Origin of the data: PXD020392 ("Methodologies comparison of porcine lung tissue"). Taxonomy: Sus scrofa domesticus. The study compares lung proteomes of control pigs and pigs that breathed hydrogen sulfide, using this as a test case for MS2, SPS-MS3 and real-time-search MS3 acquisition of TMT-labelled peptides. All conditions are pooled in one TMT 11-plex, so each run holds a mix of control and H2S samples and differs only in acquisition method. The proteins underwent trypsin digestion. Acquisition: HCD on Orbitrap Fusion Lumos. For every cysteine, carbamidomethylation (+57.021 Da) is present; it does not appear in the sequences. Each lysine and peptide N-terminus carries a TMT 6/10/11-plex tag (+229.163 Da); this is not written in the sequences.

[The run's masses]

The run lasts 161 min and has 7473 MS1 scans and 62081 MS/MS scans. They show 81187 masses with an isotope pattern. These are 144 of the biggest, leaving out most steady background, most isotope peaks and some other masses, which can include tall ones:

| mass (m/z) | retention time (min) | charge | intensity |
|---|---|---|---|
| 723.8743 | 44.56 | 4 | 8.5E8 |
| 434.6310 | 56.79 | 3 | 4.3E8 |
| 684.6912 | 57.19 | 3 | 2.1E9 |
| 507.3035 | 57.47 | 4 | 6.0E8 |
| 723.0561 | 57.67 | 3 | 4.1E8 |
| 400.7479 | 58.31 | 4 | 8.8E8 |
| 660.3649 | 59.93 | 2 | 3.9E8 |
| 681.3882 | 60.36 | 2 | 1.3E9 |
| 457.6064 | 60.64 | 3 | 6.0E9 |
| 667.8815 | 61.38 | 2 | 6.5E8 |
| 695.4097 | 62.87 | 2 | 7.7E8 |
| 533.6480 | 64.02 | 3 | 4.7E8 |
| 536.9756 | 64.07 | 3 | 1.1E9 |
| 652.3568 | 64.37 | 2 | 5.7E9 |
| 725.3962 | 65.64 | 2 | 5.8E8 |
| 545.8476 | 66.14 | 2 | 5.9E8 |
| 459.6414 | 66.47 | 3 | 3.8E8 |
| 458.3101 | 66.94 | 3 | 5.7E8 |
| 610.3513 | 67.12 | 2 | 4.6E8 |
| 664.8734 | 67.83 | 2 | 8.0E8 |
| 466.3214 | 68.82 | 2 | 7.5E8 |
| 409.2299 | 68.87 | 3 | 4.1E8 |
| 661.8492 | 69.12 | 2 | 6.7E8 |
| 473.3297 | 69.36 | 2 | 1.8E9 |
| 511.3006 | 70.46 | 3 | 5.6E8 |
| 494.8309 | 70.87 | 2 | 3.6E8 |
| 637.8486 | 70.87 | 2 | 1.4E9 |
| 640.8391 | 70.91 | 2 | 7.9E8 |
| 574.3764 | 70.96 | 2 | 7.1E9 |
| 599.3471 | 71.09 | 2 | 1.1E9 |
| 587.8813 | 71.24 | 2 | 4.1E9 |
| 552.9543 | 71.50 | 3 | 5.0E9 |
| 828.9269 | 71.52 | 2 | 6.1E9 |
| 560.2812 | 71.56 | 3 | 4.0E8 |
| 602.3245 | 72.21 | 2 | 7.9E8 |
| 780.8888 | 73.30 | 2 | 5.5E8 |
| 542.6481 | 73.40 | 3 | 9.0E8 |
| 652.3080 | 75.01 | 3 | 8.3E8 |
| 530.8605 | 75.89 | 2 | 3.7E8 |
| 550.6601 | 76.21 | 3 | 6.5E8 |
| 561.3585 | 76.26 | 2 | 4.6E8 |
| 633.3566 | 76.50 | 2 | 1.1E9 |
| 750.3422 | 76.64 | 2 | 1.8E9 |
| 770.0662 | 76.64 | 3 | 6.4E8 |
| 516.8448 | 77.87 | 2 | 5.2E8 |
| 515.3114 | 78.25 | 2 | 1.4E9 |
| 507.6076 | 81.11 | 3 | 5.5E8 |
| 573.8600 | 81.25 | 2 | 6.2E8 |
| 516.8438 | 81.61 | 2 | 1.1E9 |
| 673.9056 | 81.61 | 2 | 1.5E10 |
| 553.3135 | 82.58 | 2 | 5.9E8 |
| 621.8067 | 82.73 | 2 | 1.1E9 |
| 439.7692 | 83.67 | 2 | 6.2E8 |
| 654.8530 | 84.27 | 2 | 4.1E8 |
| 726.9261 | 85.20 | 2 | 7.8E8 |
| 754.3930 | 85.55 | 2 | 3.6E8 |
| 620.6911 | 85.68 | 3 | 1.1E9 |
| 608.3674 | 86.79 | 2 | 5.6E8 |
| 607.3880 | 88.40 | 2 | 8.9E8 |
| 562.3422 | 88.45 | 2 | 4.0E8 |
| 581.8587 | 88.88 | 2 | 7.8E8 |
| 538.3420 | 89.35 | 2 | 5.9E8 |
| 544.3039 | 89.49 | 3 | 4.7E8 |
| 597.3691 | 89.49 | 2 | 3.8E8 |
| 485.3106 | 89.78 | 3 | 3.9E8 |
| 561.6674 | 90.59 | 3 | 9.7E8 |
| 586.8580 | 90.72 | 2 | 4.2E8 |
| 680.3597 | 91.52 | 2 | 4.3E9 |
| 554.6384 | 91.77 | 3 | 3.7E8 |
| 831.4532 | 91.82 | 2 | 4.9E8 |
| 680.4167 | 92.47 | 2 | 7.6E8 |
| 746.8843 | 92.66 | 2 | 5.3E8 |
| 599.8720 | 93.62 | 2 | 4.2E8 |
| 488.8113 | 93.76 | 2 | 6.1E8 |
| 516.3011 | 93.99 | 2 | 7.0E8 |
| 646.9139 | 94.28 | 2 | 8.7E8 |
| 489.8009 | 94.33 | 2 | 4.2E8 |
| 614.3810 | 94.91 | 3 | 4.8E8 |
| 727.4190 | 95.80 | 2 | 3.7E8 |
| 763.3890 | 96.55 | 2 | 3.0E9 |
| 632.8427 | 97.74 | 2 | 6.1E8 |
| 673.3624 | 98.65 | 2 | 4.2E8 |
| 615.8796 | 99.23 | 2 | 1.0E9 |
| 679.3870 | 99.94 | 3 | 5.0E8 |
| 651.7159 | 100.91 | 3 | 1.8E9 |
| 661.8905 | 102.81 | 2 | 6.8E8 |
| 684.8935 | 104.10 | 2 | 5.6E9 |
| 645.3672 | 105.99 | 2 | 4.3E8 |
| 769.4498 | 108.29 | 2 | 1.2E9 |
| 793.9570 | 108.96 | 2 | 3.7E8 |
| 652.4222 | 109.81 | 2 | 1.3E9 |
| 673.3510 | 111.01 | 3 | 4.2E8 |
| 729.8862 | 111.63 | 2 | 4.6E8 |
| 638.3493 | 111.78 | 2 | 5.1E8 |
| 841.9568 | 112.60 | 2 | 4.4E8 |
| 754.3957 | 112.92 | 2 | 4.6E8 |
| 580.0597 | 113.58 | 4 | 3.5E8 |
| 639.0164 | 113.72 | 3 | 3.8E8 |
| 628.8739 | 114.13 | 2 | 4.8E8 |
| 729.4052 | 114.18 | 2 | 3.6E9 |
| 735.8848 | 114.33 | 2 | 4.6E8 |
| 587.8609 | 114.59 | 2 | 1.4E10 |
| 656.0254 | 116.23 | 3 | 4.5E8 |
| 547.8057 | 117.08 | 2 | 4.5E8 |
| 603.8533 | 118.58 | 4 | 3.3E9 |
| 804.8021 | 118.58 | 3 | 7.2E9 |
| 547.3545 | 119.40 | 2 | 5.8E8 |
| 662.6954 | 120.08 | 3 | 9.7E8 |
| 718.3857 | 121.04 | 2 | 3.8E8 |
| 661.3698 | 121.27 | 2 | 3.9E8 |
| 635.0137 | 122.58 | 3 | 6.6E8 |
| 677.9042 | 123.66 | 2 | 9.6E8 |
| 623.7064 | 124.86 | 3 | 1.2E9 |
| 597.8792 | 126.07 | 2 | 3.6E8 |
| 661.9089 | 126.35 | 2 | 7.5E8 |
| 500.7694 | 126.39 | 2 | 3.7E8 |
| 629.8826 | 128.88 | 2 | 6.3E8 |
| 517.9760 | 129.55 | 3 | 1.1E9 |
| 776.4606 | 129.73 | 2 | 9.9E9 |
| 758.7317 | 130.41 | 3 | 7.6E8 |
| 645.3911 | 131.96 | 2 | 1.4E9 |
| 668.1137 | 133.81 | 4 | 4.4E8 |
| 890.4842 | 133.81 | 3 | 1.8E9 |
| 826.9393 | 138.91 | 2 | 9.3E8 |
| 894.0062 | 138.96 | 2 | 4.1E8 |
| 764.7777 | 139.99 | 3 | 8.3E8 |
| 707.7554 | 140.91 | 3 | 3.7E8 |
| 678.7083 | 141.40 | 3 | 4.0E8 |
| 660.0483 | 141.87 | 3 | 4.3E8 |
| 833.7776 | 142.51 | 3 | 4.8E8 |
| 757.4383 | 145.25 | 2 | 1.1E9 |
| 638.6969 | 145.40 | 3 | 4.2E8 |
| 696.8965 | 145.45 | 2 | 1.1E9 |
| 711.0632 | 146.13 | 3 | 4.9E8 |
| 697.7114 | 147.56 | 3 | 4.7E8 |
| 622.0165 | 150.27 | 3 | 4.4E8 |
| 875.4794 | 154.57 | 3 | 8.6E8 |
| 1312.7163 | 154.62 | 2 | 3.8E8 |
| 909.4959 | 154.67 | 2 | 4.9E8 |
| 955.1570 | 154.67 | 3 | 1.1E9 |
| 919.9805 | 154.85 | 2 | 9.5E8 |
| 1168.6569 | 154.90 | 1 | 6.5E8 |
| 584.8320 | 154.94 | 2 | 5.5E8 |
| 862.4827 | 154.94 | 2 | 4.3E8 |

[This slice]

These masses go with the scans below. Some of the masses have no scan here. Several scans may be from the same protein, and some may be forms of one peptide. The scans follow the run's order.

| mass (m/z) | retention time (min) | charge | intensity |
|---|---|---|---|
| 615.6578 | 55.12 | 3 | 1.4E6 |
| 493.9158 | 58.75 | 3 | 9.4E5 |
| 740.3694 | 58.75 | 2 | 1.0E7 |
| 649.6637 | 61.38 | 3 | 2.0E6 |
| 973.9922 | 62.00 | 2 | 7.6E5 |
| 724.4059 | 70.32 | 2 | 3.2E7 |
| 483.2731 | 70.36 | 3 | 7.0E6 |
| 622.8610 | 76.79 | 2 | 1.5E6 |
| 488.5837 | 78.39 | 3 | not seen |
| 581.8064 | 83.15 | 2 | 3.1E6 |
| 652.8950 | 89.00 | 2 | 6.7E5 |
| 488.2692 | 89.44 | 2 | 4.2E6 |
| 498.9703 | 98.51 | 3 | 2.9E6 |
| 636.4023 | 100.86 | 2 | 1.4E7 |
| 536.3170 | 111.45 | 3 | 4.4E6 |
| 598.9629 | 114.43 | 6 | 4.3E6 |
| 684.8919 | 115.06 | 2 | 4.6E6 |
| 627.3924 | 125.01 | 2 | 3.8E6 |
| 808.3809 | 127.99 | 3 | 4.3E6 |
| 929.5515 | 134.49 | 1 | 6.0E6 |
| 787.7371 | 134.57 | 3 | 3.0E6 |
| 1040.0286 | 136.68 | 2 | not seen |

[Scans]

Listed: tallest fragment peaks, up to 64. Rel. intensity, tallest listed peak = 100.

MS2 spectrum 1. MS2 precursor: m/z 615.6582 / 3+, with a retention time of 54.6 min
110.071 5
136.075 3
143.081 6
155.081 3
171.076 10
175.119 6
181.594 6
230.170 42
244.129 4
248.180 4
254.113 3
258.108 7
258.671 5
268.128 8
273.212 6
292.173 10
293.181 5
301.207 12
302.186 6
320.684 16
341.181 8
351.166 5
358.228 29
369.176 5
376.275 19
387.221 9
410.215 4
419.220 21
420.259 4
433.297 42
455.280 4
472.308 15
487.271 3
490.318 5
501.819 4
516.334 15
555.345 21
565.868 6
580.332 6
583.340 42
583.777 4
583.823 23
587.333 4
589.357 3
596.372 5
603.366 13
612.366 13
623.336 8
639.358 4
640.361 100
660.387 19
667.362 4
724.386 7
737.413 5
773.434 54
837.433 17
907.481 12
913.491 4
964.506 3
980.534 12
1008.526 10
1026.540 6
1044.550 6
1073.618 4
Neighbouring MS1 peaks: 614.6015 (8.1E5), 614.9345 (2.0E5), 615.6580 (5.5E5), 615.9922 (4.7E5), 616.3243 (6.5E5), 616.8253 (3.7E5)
Annotated peaks: 376.275 -> y1, 433.297 -> y2, 580.332 -> y3, 667.362 -> y4, 724.386 -> y5, 837.433 -> y6, 419.220 -> y6++, 301.207 -> b1, 358.228 -> b2, 455.280 -> b3, 583.340 -> b4, 640.361 -> b5, 737.413 -> b6, 907.481 -> b8, 1008.526 -> b9, 516.334 -> y3-CH4SO, 603.366 -> y4-CH4SO, 660.387 -> y5-CH4SO, 773.434 -> y6-CH4SO, 387.221 -> y6-CH4SO++, 410.215 -> y6-H2O++, 1044.550 -> y9-CH4SO, 623.336 -> b5-NH3, 273.212 -> a1, 555.345 -> a4, 612.366 -> a5, 980.534 -> a9, 143.081 -> int P[+15.9949]G-CO, 155.081 -> int GP, 171.076 -> int P[+15.9949]G, 258.108 -> int P[+15.9949]GS, 268.128 -> int GPP[+15.9949], 369.176 -> int PP[+15.9949]GT, 230.170 -> tag ion
Proposed peptide: AGPQGPP[+15.9949]GTP[+15.9949]GSM[+15.9949]GK
Match probability: 0.75

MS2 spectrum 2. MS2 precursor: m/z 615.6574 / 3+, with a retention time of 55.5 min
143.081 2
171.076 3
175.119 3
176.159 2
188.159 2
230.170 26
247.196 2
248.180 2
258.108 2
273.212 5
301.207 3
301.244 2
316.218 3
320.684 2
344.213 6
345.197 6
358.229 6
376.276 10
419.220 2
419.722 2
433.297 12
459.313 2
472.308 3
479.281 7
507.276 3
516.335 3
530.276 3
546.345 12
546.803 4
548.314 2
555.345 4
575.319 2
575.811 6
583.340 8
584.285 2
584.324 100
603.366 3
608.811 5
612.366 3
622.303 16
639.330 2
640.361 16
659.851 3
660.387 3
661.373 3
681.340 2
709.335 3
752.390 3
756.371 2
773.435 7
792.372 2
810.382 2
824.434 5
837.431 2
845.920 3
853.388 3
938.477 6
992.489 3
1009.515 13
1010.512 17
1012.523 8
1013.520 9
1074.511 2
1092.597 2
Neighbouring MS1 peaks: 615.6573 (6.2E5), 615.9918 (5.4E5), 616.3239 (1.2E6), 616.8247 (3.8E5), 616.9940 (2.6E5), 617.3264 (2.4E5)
Annotated peaks: 376.276 -> y1, 433.297 -> y2, 837.431 -> y6, 419.220 -> y6++, 938.477 -> y7, 301.207 -> b1, 358.229 -> b2, 583.340 -> b4, 640.361 -> b5, 516.335 -> y3-CH4SO, 603.366 -> y4-CH4SO, 660.387 -> y5-CH4SO, 773.435 -> y6-CH4SO, 273.212 -> a1, 555.345 -> a4, 612.366 -> a5, 230.170 -> tag ion, 419.722 -> y6++ 13C
Proposed peptide: AGPQGPP[+15.9949]GTP[+15.9949]GSM[+15.9949]GK
Match probability: 0.70

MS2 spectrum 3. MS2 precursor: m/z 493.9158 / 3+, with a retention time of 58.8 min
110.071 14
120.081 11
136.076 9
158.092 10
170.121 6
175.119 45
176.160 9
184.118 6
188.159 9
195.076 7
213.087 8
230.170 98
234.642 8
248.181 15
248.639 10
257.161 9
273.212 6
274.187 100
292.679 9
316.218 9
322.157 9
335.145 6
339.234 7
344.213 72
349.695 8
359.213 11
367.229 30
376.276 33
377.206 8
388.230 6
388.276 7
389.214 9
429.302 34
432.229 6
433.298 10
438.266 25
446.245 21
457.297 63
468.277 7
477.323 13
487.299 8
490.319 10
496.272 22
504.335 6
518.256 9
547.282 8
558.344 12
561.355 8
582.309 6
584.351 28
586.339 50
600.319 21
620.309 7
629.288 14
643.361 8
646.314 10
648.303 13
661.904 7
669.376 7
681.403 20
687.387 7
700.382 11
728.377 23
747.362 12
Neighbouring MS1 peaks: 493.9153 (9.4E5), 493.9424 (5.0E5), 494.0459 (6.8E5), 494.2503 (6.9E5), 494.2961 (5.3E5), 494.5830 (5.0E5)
Annotated peaks: 175.119 -> y1, 274.187 -> y2, 389.214 -> y3, 518.256 -> y4, 646.314 -> y5, 747.362 -> y6, 344.213 -> b1, 457.297 -> b2, 586.339 -> b3, 158.092 -> y1-NH3, 257.161 -> y2-NH3, 629.288 -> y5-NH3, 669.376 -> b4-CH4SO, 316.218 -> a1, 429.302 -> a2, 558.344 -> a3, 230.170 -> tag ion
Proposed peptide: NIEM[+15.9949]TQEDVR
Match probability: 0.99

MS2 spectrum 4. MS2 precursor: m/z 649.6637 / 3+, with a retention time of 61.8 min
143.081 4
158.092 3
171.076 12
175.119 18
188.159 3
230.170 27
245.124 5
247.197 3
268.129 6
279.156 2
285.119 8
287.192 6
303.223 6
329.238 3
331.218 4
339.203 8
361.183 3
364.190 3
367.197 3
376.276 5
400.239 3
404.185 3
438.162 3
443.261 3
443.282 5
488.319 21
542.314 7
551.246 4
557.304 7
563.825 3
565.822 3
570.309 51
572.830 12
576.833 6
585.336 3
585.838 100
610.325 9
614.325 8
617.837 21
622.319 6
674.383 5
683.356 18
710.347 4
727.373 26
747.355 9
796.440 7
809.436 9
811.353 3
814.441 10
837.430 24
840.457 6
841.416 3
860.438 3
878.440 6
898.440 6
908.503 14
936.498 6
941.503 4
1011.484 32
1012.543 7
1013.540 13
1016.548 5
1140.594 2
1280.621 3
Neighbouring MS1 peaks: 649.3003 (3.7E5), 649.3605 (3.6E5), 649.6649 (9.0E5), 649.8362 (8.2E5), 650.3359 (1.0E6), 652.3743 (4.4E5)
Annotated peaks: 175.119 -> y1, 361.183 -> y3, 557.304 -> y5, 279.156 -> y5++, 614.325 -> y6, 727.373 -> y7, 364.190 -> y7++, 841.416 -> y8, 898.440 -> y9, 1011.484 -> y10, 1280.621 -> y13, 287.192 -> b1, 400.239 -> b2, 570.309 -> b4, 837.430 -> b7, 936.498 -> b8, 158.092 -> y1-NH3, 710.347 -> y7-NH3, 542.314 -> a4, 809.436 -> a7, 908.503 -> a8, 268.129 -> int P[+15.9949]GP, 285.119 -> int P[+15.9949]GN, 367.197 -> int PP[+15.9949]GV, 551.246 -> int P[+15.9949]P[+15.9949]GPP[+15.9949]G, 230.170 -> tag ion
Proposed peptide: GP[+15.9949]P[+15.9949]GPP[+15.9949]GVP[+15.9949]GNP[+15.9949]GPVGER
Match probability: 0.55
Next best: GP[+15.9949]P[+15.9949]GP[+15.9949]PGVP[+15.9949]GNP[+15.9949]GPVGER 0.20

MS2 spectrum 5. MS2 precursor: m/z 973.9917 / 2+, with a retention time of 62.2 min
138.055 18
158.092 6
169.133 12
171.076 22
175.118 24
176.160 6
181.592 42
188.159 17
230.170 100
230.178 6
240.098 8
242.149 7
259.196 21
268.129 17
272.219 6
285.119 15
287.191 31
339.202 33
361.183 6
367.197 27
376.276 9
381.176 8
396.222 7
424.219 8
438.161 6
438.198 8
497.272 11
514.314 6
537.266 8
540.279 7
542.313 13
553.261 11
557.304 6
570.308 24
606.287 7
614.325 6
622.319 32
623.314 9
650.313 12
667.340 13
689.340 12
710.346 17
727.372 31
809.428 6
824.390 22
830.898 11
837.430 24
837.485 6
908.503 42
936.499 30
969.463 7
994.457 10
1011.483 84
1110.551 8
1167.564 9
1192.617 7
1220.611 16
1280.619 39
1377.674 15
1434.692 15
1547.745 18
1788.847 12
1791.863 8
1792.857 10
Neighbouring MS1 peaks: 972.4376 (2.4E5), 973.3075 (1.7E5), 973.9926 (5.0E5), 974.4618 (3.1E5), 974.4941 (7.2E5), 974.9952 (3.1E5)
Annotated peaks: 175.118 -> y1, 361.183 -> y3, 557.304 -> y5, 614.325 -> y6, 727.372 -> y7, 1011.483 -> y10, 1110.551 -> y11, 1167.564 -> y12, 1280.619 -> y13, 1377.674 -> y14, 689.340 -> y14++, 1434.692 -> y15, 1547.745 -> y16, 830.898 -> y17++, 287.191 -> b1, 570.308 -> b4, 837.430 -> b7, 936.499 -> b8, 1220.611 -> b11, 158.092 -> y1-NH3, 540.279 -> y5-NH3, 710.346 -> y7-NH3, 824.390 -> y8-NH3, 994.457 -> y10-NH3, 259.196 -> a1, 542.313 -> a4, 908.503 -> a8, 1192.617 -> a11, 171.076 -> int P[+15.9949]G, 268.129 -> int P[+15.9949]GP, 285.119 -> int P[+15.9949]GN, 367.197 -> int PP[+15.9949]GV, 381.176 -> int P[+15.9949]P[+15.9949]GP, 424.219 -> int P[+15.9949]GPVG, 438.198 -> int P[+15.9949]GPP[+15.9949]G, 537.266 -> int P[+15.9949]GPP[+15.9949]GV, 553.261 -> int P[+15.9949]GPVGE, 230.170 -> tag ion
Proposed peptide: GP[+15.9949]P[+15.9949]GPP[+15.9949]GVP[+15.9949]GNP[+15.9949]GPVGER
Match probability: 0.75

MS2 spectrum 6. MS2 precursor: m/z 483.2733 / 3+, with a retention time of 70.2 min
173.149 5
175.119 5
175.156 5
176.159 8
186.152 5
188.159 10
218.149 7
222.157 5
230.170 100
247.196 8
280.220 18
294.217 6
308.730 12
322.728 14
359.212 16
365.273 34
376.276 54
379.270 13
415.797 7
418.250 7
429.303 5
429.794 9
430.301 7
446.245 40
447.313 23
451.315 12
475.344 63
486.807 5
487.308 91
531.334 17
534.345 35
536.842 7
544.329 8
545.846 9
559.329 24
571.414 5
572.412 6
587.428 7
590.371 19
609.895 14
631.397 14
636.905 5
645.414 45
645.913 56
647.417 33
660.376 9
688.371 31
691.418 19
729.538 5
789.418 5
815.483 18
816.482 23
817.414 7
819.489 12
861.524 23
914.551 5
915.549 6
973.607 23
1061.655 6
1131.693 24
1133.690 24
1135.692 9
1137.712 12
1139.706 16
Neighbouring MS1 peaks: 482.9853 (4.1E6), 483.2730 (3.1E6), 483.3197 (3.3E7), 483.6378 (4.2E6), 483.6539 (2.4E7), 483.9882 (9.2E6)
Annotated peaks: 376.276 -> y1, 447.313 -> y2, 534.345 -> y3, 631.397 -> y4, 359.212 -> b1, 446.245 -> b2, 559.329 -> b3, 688.371 -> b4, 817.414 -> b5, 429.303 -> y2-H2O, 418.250 -> a2, 531.334 -> a3, 660.376 -> a4, 789.418 -> a5, 230.170 -> tag ion
Proposed peptide: ESIEEPSAK
Match probability: 0.99
Apparently also in the isolation window: KGLTDVK, 3+, precursor 483.32. Ions: 475.344 -> y2, 590.371 -> y3, 691.418 -> y4, 861.524 -> y6, 973.607 -> b5

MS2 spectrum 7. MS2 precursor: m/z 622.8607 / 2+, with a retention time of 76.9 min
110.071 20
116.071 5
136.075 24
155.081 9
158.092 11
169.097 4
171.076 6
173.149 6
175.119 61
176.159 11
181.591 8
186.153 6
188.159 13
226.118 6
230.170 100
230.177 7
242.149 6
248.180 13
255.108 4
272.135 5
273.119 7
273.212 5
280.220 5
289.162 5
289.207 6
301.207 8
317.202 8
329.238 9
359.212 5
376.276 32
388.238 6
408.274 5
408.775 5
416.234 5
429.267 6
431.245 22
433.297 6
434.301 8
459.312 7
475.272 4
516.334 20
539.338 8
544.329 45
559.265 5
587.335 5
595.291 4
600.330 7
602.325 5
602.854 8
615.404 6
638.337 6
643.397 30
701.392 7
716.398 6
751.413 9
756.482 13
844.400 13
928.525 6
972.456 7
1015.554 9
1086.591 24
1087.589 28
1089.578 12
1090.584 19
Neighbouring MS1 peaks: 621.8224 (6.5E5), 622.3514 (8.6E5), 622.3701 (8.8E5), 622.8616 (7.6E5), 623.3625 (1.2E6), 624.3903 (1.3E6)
Annotated peaks: 175.119 -> y1, 602.325 -> y5, 701.392 -> y6, 928.525 -> y8, 317.202 -> b1, 431.245 -> b2, 544.329 -> b3, 643.397 -> b4, 756.482 -> b5, 158.092 -> y1-NH3, 272.135 -> y2-H2O, 273.119 -> y2-NH3, 289.207 -> a1, 516.334 -> a3, 615.404 -> a4, 230.170 -> tag ion
Proposed peptide: SNLVLQADR
Match probability: 0.99

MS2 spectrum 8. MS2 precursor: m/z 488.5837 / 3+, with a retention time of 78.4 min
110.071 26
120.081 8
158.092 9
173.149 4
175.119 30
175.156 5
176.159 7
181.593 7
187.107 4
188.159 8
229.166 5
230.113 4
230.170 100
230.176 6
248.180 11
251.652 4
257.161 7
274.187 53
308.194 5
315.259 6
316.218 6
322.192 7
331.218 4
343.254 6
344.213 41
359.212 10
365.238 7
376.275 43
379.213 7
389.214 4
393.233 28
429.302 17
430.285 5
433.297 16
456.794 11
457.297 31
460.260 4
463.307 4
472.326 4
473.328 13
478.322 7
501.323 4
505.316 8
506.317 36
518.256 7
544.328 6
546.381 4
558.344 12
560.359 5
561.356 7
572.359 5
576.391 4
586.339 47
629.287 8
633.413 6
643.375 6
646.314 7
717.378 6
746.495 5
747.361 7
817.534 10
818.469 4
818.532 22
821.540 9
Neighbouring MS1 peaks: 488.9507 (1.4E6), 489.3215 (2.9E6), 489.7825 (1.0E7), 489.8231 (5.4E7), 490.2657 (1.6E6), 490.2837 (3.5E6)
Relative to scan 3, this peptide measures about 16.00 Da lighter. Shared peaks include scan 3's b2, b3, y1, y2, y3, y4, y5 and y6.
Annotated peaks: 175.119 -> y1, 274.187 -> y2, 389.214 -> y3, 518.256 -> y4, 646.314 -> y5, 747.361 -> y6, 344.213 -> b1, 457.297 -> b2, 586.339 -> b3, 717.378 -> b4, 158.092 -> y1-NH3, 257.161 -> y2-NH3, 629.287 -> y5-NH3, 316.218 -> a1, 429.302 -> a2, 558.344 -> a3, 230.170 -> tag ion
Proposed peptide: NIEMTQEDVR
Match probability: 0.99

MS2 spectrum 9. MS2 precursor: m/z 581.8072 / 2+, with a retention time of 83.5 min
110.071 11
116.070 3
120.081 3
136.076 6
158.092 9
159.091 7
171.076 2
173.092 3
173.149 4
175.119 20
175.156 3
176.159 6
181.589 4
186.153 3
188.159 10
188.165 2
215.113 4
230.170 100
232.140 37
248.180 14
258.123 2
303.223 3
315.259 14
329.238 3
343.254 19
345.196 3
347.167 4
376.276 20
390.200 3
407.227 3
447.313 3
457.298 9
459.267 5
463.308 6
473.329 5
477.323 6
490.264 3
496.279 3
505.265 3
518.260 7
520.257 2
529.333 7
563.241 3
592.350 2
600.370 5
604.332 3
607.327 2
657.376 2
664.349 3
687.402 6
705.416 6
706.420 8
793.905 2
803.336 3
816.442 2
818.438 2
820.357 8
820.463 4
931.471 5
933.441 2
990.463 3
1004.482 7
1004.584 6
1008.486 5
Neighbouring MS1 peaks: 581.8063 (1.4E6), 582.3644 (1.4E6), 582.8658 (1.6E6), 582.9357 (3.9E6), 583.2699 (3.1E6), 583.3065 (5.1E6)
Annotated peaks: 175.119 -> y1, 232.140 -> y2, 347.167 -> y3, 563.241 -> y5, 820.357 -> y7, 343.254 -> b1, 529.333 -> b2, 600.370 -> b3, 687.402 -> b4, 816.442 -> b5, 931.471 -> b6, 158.092 -> y1-NH3, 215.113 -> y2-NH3, 803.336 -> y7-NH3, 315.259 -> a1, 159.091 -> W immonium, 230.170 -> tag ion
Proposed peptide: IWASEDGR
Match probability: 0.80
Next best: IWATDDGR 0.10

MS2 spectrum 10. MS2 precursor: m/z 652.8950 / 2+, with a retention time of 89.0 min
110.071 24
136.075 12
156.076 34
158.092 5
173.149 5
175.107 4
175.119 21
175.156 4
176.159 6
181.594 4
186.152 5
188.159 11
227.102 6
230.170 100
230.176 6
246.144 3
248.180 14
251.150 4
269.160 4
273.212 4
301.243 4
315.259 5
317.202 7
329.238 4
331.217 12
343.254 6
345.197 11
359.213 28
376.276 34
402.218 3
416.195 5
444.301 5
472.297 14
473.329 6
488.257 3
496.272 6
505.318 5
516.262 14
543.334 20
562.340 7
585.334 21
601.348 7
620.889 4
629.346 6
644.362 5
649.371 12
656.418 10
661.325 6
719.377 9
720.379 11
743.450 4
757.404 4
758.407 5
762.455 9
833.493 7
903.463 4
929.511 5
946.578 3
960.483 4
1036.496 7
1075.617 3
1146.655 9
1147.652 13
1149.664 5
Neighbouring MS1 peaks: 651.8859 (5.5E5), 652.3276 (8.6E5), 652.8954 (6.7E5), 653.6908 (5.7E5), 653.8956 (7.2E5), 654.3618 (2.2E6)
Annotated peaks: 376.276 -> y1, 505.318 -> y2, 562.340 -> y3, 649.371 -> y4, 762.455 -> y5, 833.493 -> y6, 946.578 -> y7, 359.213 -> b1, 472.297 -> b2, 543.334 -> b3, 656.418 -> b4, 743.450 -> b5, 929.511 -> b7, 331.217 -> a1, 444.301 -> a2, 230.170 -> tag ion
Proposed peptide: ELALSGEK
Match probability: 0.99

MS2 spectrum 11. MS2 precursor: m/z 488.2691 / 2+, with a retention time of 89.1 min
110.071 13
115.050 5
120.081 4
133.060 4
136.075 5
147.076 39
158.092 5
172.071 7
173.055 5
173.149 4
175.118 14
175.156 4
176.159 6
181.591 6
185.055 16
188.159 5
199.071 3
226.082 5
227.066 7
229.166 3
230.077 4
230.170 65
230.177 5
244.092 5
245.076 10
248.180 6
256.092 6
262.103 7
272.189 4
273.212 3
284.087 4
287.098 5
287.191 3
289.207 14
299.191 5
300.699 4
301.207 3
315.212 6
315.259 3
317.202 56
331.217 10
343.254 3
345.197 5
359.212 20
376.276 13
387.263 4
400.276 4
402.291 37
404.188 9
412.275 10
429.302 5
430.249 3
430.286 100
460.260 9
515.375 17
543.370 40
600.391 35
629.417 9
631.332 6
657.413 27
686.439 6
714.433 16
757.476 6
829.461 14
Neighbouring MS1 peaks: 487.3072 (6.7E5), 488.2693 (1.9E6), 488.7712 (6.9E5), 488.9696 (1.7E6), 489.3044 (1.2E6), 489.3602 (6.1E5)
Annotated peaks: 147.076 -> y1, 262.103 -> y2, 317.202 -> b1, 430.286 -> b2, 543.370 -> b3, 600.391 -> b4, 657.413 -> b5, 714.433 -> b6, 829.461 -> b7, 244.092 -> y2-H2O, 245.076 -> y2-NH3, 412.275 -> b2-H2O, 289.207 -> a1, 402.291 -> a2, 515.375 -> a3, 629.417 -> a5, 686.439 -> a6, 115.050 -> int GG, 172.071 -> int GGG, 173.055 -> int GD, 230.077 -> int GGD, 287.098 -> int GGGD, 230.170 -> tag ion
Proposed peptide: SLLGGGDQ
Match probability: 0.99

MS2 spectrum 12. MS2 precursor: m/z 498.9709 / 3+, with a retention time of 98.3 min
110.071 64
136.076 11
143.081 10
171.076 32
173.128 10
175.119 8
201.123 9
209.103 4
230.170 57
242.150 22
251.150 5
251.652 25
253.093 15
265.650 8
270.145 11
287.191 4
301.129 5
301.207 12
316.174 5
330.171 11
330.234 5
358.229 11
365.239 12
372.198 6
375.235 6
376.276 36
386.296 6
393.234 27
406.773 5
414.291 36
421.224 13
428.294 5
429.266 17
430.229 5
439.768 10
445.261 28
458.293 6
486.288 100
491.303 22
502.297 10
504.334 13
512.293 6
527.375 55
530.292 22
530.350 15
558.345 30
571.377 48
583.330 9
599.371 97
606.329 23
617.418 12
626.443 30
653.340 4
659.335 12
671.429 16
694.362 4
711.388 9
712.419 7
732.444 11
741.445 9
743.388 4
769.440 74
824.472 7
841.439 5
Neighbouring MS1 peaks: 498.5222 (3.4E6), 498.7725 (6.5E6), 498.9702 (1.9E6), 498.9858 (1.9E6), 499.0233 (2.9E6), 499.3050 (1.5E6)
Annotated peaks: 175.119 -> y1, 375.235 -> y3, 512.293 -> y4, 583.330 -> y5, 711.388 -> y6, 824.472 -> y7, 445.261 -> b2, 558.345 -> b3, 671.429 -> b4, 694.362 -> y6-NH3, 530.350 -> a3, 110.071 -> H immonium, 230.170 -> tag ion
Proposed peptide: TNLLLQAHLSR
Match probability: 0.99
Apparently also in the isolation window: ALLVHDLQK, 3+, precursor 498.99. Ions: 376.276 -> y1, 414.291 -> b2, 504.334 -> y2, 527.375 -> b3, 617.418 -> y3, 626.443 -> b4, 732.444 -> y4

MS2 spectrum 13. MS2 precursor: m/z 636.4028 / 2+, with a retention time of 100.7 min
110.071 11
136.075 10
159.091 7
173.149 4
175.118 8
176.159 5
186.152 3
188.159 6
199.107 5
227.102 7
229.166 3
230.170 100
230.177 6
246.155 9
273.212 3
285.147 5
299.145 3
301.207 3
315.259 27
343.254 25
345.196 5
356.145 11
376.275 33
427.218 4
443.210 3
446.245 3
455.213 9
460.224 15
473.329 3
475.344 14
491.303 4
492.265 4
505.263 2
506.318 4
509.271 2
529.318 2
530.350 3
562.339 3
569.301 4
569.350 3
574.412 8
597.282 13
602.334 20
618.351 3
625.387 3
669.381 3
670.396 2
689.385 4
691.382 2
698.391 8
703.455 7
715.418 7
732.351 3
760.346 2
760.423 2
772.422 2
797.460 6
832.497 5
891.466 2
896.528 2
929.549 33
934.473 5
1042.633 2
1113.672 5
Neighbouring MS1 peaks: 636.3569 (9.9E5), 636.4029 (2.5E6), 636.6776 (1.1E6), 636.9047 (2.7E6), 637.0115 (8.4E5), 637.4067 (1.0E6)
Annotated peaks: 376.275 -> y1, 475.344 -> y2, 574.412 -> y3, 703.455 -> y4, 832.497 -> y5, 929.549 -> y6, 343.254 -> b1, 569.350 -> b3, 698.391 -> b4, 797.460 -> b5, 896.528 -> b6, 315.259 -> a1, 670.396 -> a4, 356.145 -> int PEE, 455.213 -> int PEEV, 230.170 -> tag ion
Proposed peptide: LPEEVVK
Match probability: 0.99
Apparently also in the isolation window: M[+15.9949]QLAAESLQEADK, 3+, precursor 636.68. Ions: 491.303 -> y2, 505.263 -> b2, 562.339 -> y3, 618.351 -> b3, 689.385 -> b4, 691.382 -> y4, 760.423 -> b5

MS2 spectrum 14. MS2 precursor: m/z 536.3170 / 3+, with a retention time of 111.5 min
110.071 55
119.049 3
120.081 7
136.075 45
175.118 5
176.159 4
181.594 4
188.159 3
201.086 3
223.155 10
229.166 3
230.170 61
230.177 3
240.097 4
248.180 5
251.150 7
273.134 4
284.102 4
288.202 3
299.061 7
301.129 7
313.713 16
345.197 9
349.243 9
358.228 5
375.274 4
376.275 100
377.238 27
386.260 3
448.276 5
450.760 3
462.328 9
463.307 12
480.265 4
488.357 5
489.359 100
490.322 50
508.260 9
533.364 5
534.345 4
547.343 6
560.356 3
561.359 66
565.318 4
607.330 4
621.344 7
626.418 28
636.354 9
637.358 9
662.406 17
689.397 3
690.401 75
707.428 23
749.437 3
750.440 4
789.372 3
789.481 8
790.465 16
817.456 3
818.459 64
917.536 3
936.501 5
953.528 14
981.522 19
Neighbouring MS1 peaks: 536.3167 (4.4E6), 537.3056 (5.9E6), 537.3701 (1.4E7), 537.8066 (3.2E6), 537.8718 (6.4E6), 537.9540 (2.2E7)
Annotated peaks: 376.275 -> y1, 489.359 -> y2, 626.418 -> y3, 313.713 -> y3++, 789.481 -> y4, 917.536 -> y5, 377.238 -> b1, 490.322 -> b2, 561.359 -> b3, 690.401 -> b4, 818.459 -> b5, 981.522 -> b6, 450.760 -> y5-NH3++, 607.330 -> b8-H2O++, 349.243 -> a1, 462.328 -> a2, 533.364 -> a3, 662.406 -> a4, 790.465 -> a5, 953.528 -> a6, 201.086 -> int AE, 223.155 -> int HL-CO, 251.150 -> int HL, 273.134 -> int YH-CO, 301.129 -> int YH, 110.071 -> H immonium, 120.081 -> F immonium, 136.075 -> Y immonium, 230.170 -> tag ion
Proposed peptide: FLAEQYHLK
Match probability: 0.99

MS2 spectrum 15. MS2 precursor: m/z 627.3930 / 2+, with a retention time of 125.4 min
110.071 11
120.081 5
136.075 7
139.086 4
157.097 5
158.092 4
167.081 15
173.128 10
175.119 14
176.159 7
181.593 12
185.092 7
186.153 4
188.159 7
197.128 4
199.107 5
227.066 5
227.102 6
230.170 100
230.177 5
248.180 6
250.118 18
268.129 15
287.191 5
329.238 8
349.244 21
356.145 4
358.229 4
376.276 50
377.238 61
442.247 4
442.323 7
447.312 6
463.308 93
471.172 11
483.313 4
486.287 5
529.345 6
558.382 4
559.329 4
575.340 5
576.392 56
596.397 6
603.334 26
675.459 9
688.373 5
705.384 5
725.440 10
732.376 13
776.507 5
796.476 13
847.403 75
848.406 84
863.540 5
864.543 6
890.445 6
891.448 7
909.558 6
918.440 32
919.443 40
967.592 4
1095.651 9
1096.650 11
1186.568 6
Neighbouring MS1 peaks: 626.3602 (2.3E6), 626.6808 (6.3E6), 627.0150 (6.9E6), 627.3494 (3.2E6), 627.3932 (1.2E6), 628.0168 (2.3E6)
Annotated peaks: 175.119 -> y1, 529.345 -> y5, 967.592 -> y9, 287.191 -> b1, 483.313 -> b3, 596.397 -> b4, 725.440 -> b5, 796.476 -> b6, 909.558 -> b7, 158.092 -> y1-NH3, 377.238 -> y7-H2O++, 230.170 -> tag ion
Proposed peptide: GPVLEALVAR
Match probability: 0.90
Apparently also in the isolation window: FPEEDAPSTVLSK, 3+, precursor 626.68. Ions: 376.276 -> y1, 463.308 -> y2, 576.392 -> y3, 603.334 -> b3, 675.459 -> y4, 732.376 -> b4, 776.507 -> y5, 847.403 -> b5, 863.540 -> y6, 918.440 -> b6

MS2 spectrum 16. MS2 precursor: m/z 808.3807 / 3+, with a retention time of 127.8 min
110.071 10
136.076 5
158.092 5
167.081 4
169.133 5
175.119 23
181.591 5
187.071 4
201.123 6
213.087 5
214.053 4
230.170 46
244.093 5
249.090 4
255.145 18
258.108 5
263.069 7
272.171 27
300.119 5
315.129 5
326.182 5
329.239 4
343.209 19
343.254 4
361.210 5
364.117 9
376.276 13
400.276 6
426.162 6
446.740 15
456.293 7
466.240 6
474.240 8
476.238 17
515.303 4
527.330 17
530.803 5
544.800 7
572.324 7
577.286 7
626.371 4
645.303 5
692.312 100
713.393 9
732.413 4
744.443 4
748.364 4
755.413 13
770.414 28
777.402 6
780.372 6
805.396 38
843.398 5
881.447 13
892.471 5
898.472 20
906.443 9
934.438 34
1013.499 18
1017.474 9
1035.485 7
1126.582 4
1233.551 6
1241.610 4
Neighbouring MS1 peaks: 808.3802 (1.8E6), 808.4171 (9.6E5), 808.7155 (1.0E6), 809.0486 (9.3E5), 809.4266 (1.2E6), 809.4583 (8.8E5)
Annotated peaks: 175.119 -> y1, 272.171 -> y2, 343.209 -> y3, 456.293 -> y4, 527.330 -> y5, 713.393 -> y7, 770.414 -> y8, 898.472 -> y9, 1013.499 -> y10, 1126.582 -> y11, 1241.610 -> y12, 361.210 -> b1, 476.238 -> b2, 577.286 -> b3, 692.312 -> b4, 805.396 -> b5, 934.438 -> b6, 1035.485 -> b7, 158.092 -> y1-NH3, 255.145 -> y2-NH3, 326.182 -> y3-NH3, 881.447 -> y9-NH3, 1017.474 -> b7-H2O, 1233.551 -> b9-CH4SO, 777.402 -> a5, 906.443 -> a6, 187.071 -> int GE, 244.093 -> int DQ, 249.090 -> int TM[+15.9949], 258.108 -> int GEA, 263.069 -> int M[+15.9949]D, 315.129 -> int GGEA, 364.117 -> int TM[+15.9949]D, 230.170 -> tag ion
Proposed peptide: MDTDLETM[+15.9949]DLDQGGEALAPR
Match probability: 0.99

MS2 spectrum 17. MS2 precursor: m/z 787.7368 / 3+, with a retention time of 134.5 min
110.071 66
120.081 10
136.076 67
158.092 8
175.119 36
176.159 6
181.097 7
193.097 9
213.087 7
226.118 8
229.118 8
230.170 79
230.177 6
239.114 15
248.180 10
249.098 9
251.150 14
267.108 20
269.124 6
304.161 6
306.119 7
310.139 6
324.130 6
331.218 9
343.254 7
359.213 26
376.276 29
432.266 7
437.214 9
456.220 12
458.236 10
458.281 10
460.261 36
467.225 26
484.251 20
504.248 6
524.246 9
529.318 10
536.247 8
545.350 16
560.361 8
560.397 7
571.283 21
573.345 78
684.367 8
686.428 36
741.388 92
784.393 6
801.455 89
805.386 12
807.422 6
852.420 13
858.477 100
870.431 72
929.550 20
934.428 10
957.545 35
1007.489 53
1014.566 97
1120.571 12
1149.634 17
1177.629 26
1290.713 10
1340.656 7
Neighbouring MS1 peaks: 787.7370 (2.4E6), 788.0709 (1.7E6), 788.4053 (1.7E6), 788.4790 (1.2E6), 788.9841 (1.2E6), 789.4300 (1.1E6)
Annotated peaks: 175.119 -> y1, 304.161 -> y2, 805.386 -> y7, 934.428 -> y8, 536.247 -> y9++, 359.213 -> b1, 460.261 -> b2, 573.345 -> b3, 686.428 -> b4, 801.455 -> b5, 858.477 -> b6, 957.545 -> b7, 1014.566 -> b8, 1177.629 -> b9, 1290.713 -> b10, 807.422 -> b13++, 158.092 -> y1-NH3, 484.251 -> y4-CH4SO, 571.283 -> y5-CH4SO, 684.367 -> y6-CH4SO, 741.388 -> y7-CH4SO, 870.431 -> y8-CH4SO, 1007.489 -> y9-CH4SO, 504.248 -> y9-CH4SO++, 1120.571 -> y10-CH4SO, 1340.656 -> y12-CH4SO, 331.218 -> a1, 432.266 -> a2, 545.350 -> a3, 929.550 -> a7, 1149.634 -> a9, 229.118 -> int LN[+0.9840], 239.114 -> int HE-CO, 249.098 -> int HE-H2O, 251.150 -> int LH, 267.108 -> int HE, 306.119 -> int HEG-H2O, 324.130 -> int HEG, 437.214 -> int LHEG, 110.071 -> H immonium, 136.076 -> Y immonium, 230.170 -> tag ion
Proposed peptide: ETLLN[+0.9840]GVGYLHEGLSPM[+15.9949]ER
Match probability: 0.75
Next best: ETLLN[+0.9840]GVGYLHEGLSP[+15.9949]MER 0.25

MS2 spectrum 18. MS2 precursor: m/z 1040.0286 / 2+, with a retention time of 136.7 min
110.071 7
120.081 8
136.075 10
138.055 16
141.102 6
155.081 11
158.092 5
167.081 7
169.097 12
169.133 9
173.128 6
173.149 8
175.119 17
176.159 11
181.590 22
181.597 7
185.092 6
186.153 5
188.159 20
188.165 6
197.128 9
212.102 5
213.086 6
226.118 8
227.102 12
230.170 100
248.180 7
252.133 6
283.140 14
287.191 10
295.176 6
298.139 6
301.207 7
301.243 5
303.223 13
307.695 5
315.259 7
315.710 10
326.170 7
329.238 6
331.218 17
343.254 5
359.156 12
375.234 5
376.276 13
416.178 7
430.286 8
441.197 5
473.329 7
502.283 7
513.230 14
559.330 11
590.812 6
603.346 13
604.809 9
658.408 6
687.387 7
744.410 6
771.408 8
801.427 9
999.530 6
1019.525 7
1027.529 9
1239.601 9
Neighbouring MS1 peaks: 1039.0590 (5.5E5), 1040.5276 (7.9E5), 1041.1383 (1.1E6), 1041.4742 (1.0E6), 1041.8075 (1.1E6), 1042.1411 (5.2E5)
Annotated peaks: 359.156 -> y4, 416.178 -> y5, 513.230 -> y6, 331.218 -> b1, 430.286 -> b2, 559.330 -> b3, 687.387 -> b4, 744.410 -> b5, 801.427 -> b6, 1027.529 -> b8, 1239.601 -> b10, 303.223 -> a1, 999.530 -> a8, 230.170 -> tag ion
Proposed peptide: TVEQGGPEPDLTLPGPAGD
Match probability: 0.95

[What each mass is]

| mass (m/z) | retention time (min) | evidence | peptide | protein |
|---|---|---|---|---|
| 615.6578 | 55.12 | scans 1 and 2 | AGPQGPP[+15.9949]GTP[+15.9949]GSM[+15.9949]GK (uncertain) | COL4A3, if the peptide is right |
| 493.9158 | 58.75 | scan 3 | NIEM[+15.9949]TQEDVR | SNRNP200 |
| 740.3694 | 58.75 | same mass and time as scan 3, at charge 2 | NIEM[+15.9949]TQEDVR | SNRNP200 |
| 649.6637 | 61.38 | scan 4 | GP[+15.9949]P[+15.9949]GPP[+15.9949]GVP[+15.9949]GNP[+15.9949]GPVGER (uncertain) | COL4A3, if the peptide is right |
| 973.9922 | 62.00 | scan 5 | GP[+15.9949]P[+15.9949]GPP[+15.9949]GVP[+15.9949]GNP[+15.9949]GPVGER (uncertain) | COL4A3, if the peptide is right |
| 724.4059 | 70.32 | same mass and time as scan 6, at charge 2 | ESIEEPSAK | SNRNP200 |
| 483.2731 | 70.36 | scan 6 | ESIEEPSAK | SNRNP200 |
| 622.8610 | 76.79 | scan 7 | SNLVLQADR | SNRNP200 |
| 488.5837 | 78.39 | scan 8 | NIEMTQEDVR | SNRNP200 |
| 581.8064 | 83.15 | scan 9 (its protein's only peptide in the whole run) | IWASEDGR (uncertain) | WDR13, if the peptide is right (rests on one peptide) |
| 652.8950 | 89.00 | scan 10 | ELALSGEK | COL4A3 |
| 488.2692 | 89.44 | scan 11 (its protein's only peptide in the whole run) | SLLGGGDQ | IAH1 (rests on one peptide) |
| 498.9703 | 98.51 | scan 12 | TNLLLQAHLSR | SNRNP200 |
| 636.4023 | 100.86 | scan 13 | LPEEVVK | SNRNP200 |
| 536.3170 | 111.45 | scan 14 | FLAEQYHLK | TBC1D1 |
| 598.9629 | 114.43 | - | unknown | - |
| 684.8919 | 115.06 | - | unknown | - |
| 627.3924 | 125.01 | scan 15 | GPVLEALVAR | SNRNP200 |
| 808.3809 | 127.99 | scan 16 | MDTDLETM[+15.9949]DLDQGGEALAPR | SNRNP200 |
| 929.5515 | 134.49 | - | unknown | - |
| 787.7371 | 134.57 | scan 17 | ETLLN[+0.9840]GVGYLHEGLSPM[+15.9949]ER (site uncertain) | SNRNP200 |
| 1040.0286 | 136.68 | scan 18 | TVEQGGPEPDLTLPGPAGD | TBC1D1 |

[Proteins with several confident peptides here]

- Scans 3, 6, 7, 8, 12, 13, 15, 16 and 17: 8 peptides of U5 small nuclear ribonucleoprotein 200 kDa helicase (SNRNP200, A0A8D1TH80). These scans cover residues 26-34, 396-415, 634-643, 647-656, 1059-1067, 1144-1150, 1620-1638 and 1900-1910 of its 2145 residues.
- Scans 14 and 18: 2 peptides of TBC1 domain family member 1 (TBC1D1, I3LNR0). These scans cover residues 903-911 and 1241-1259 of its 1259 residues.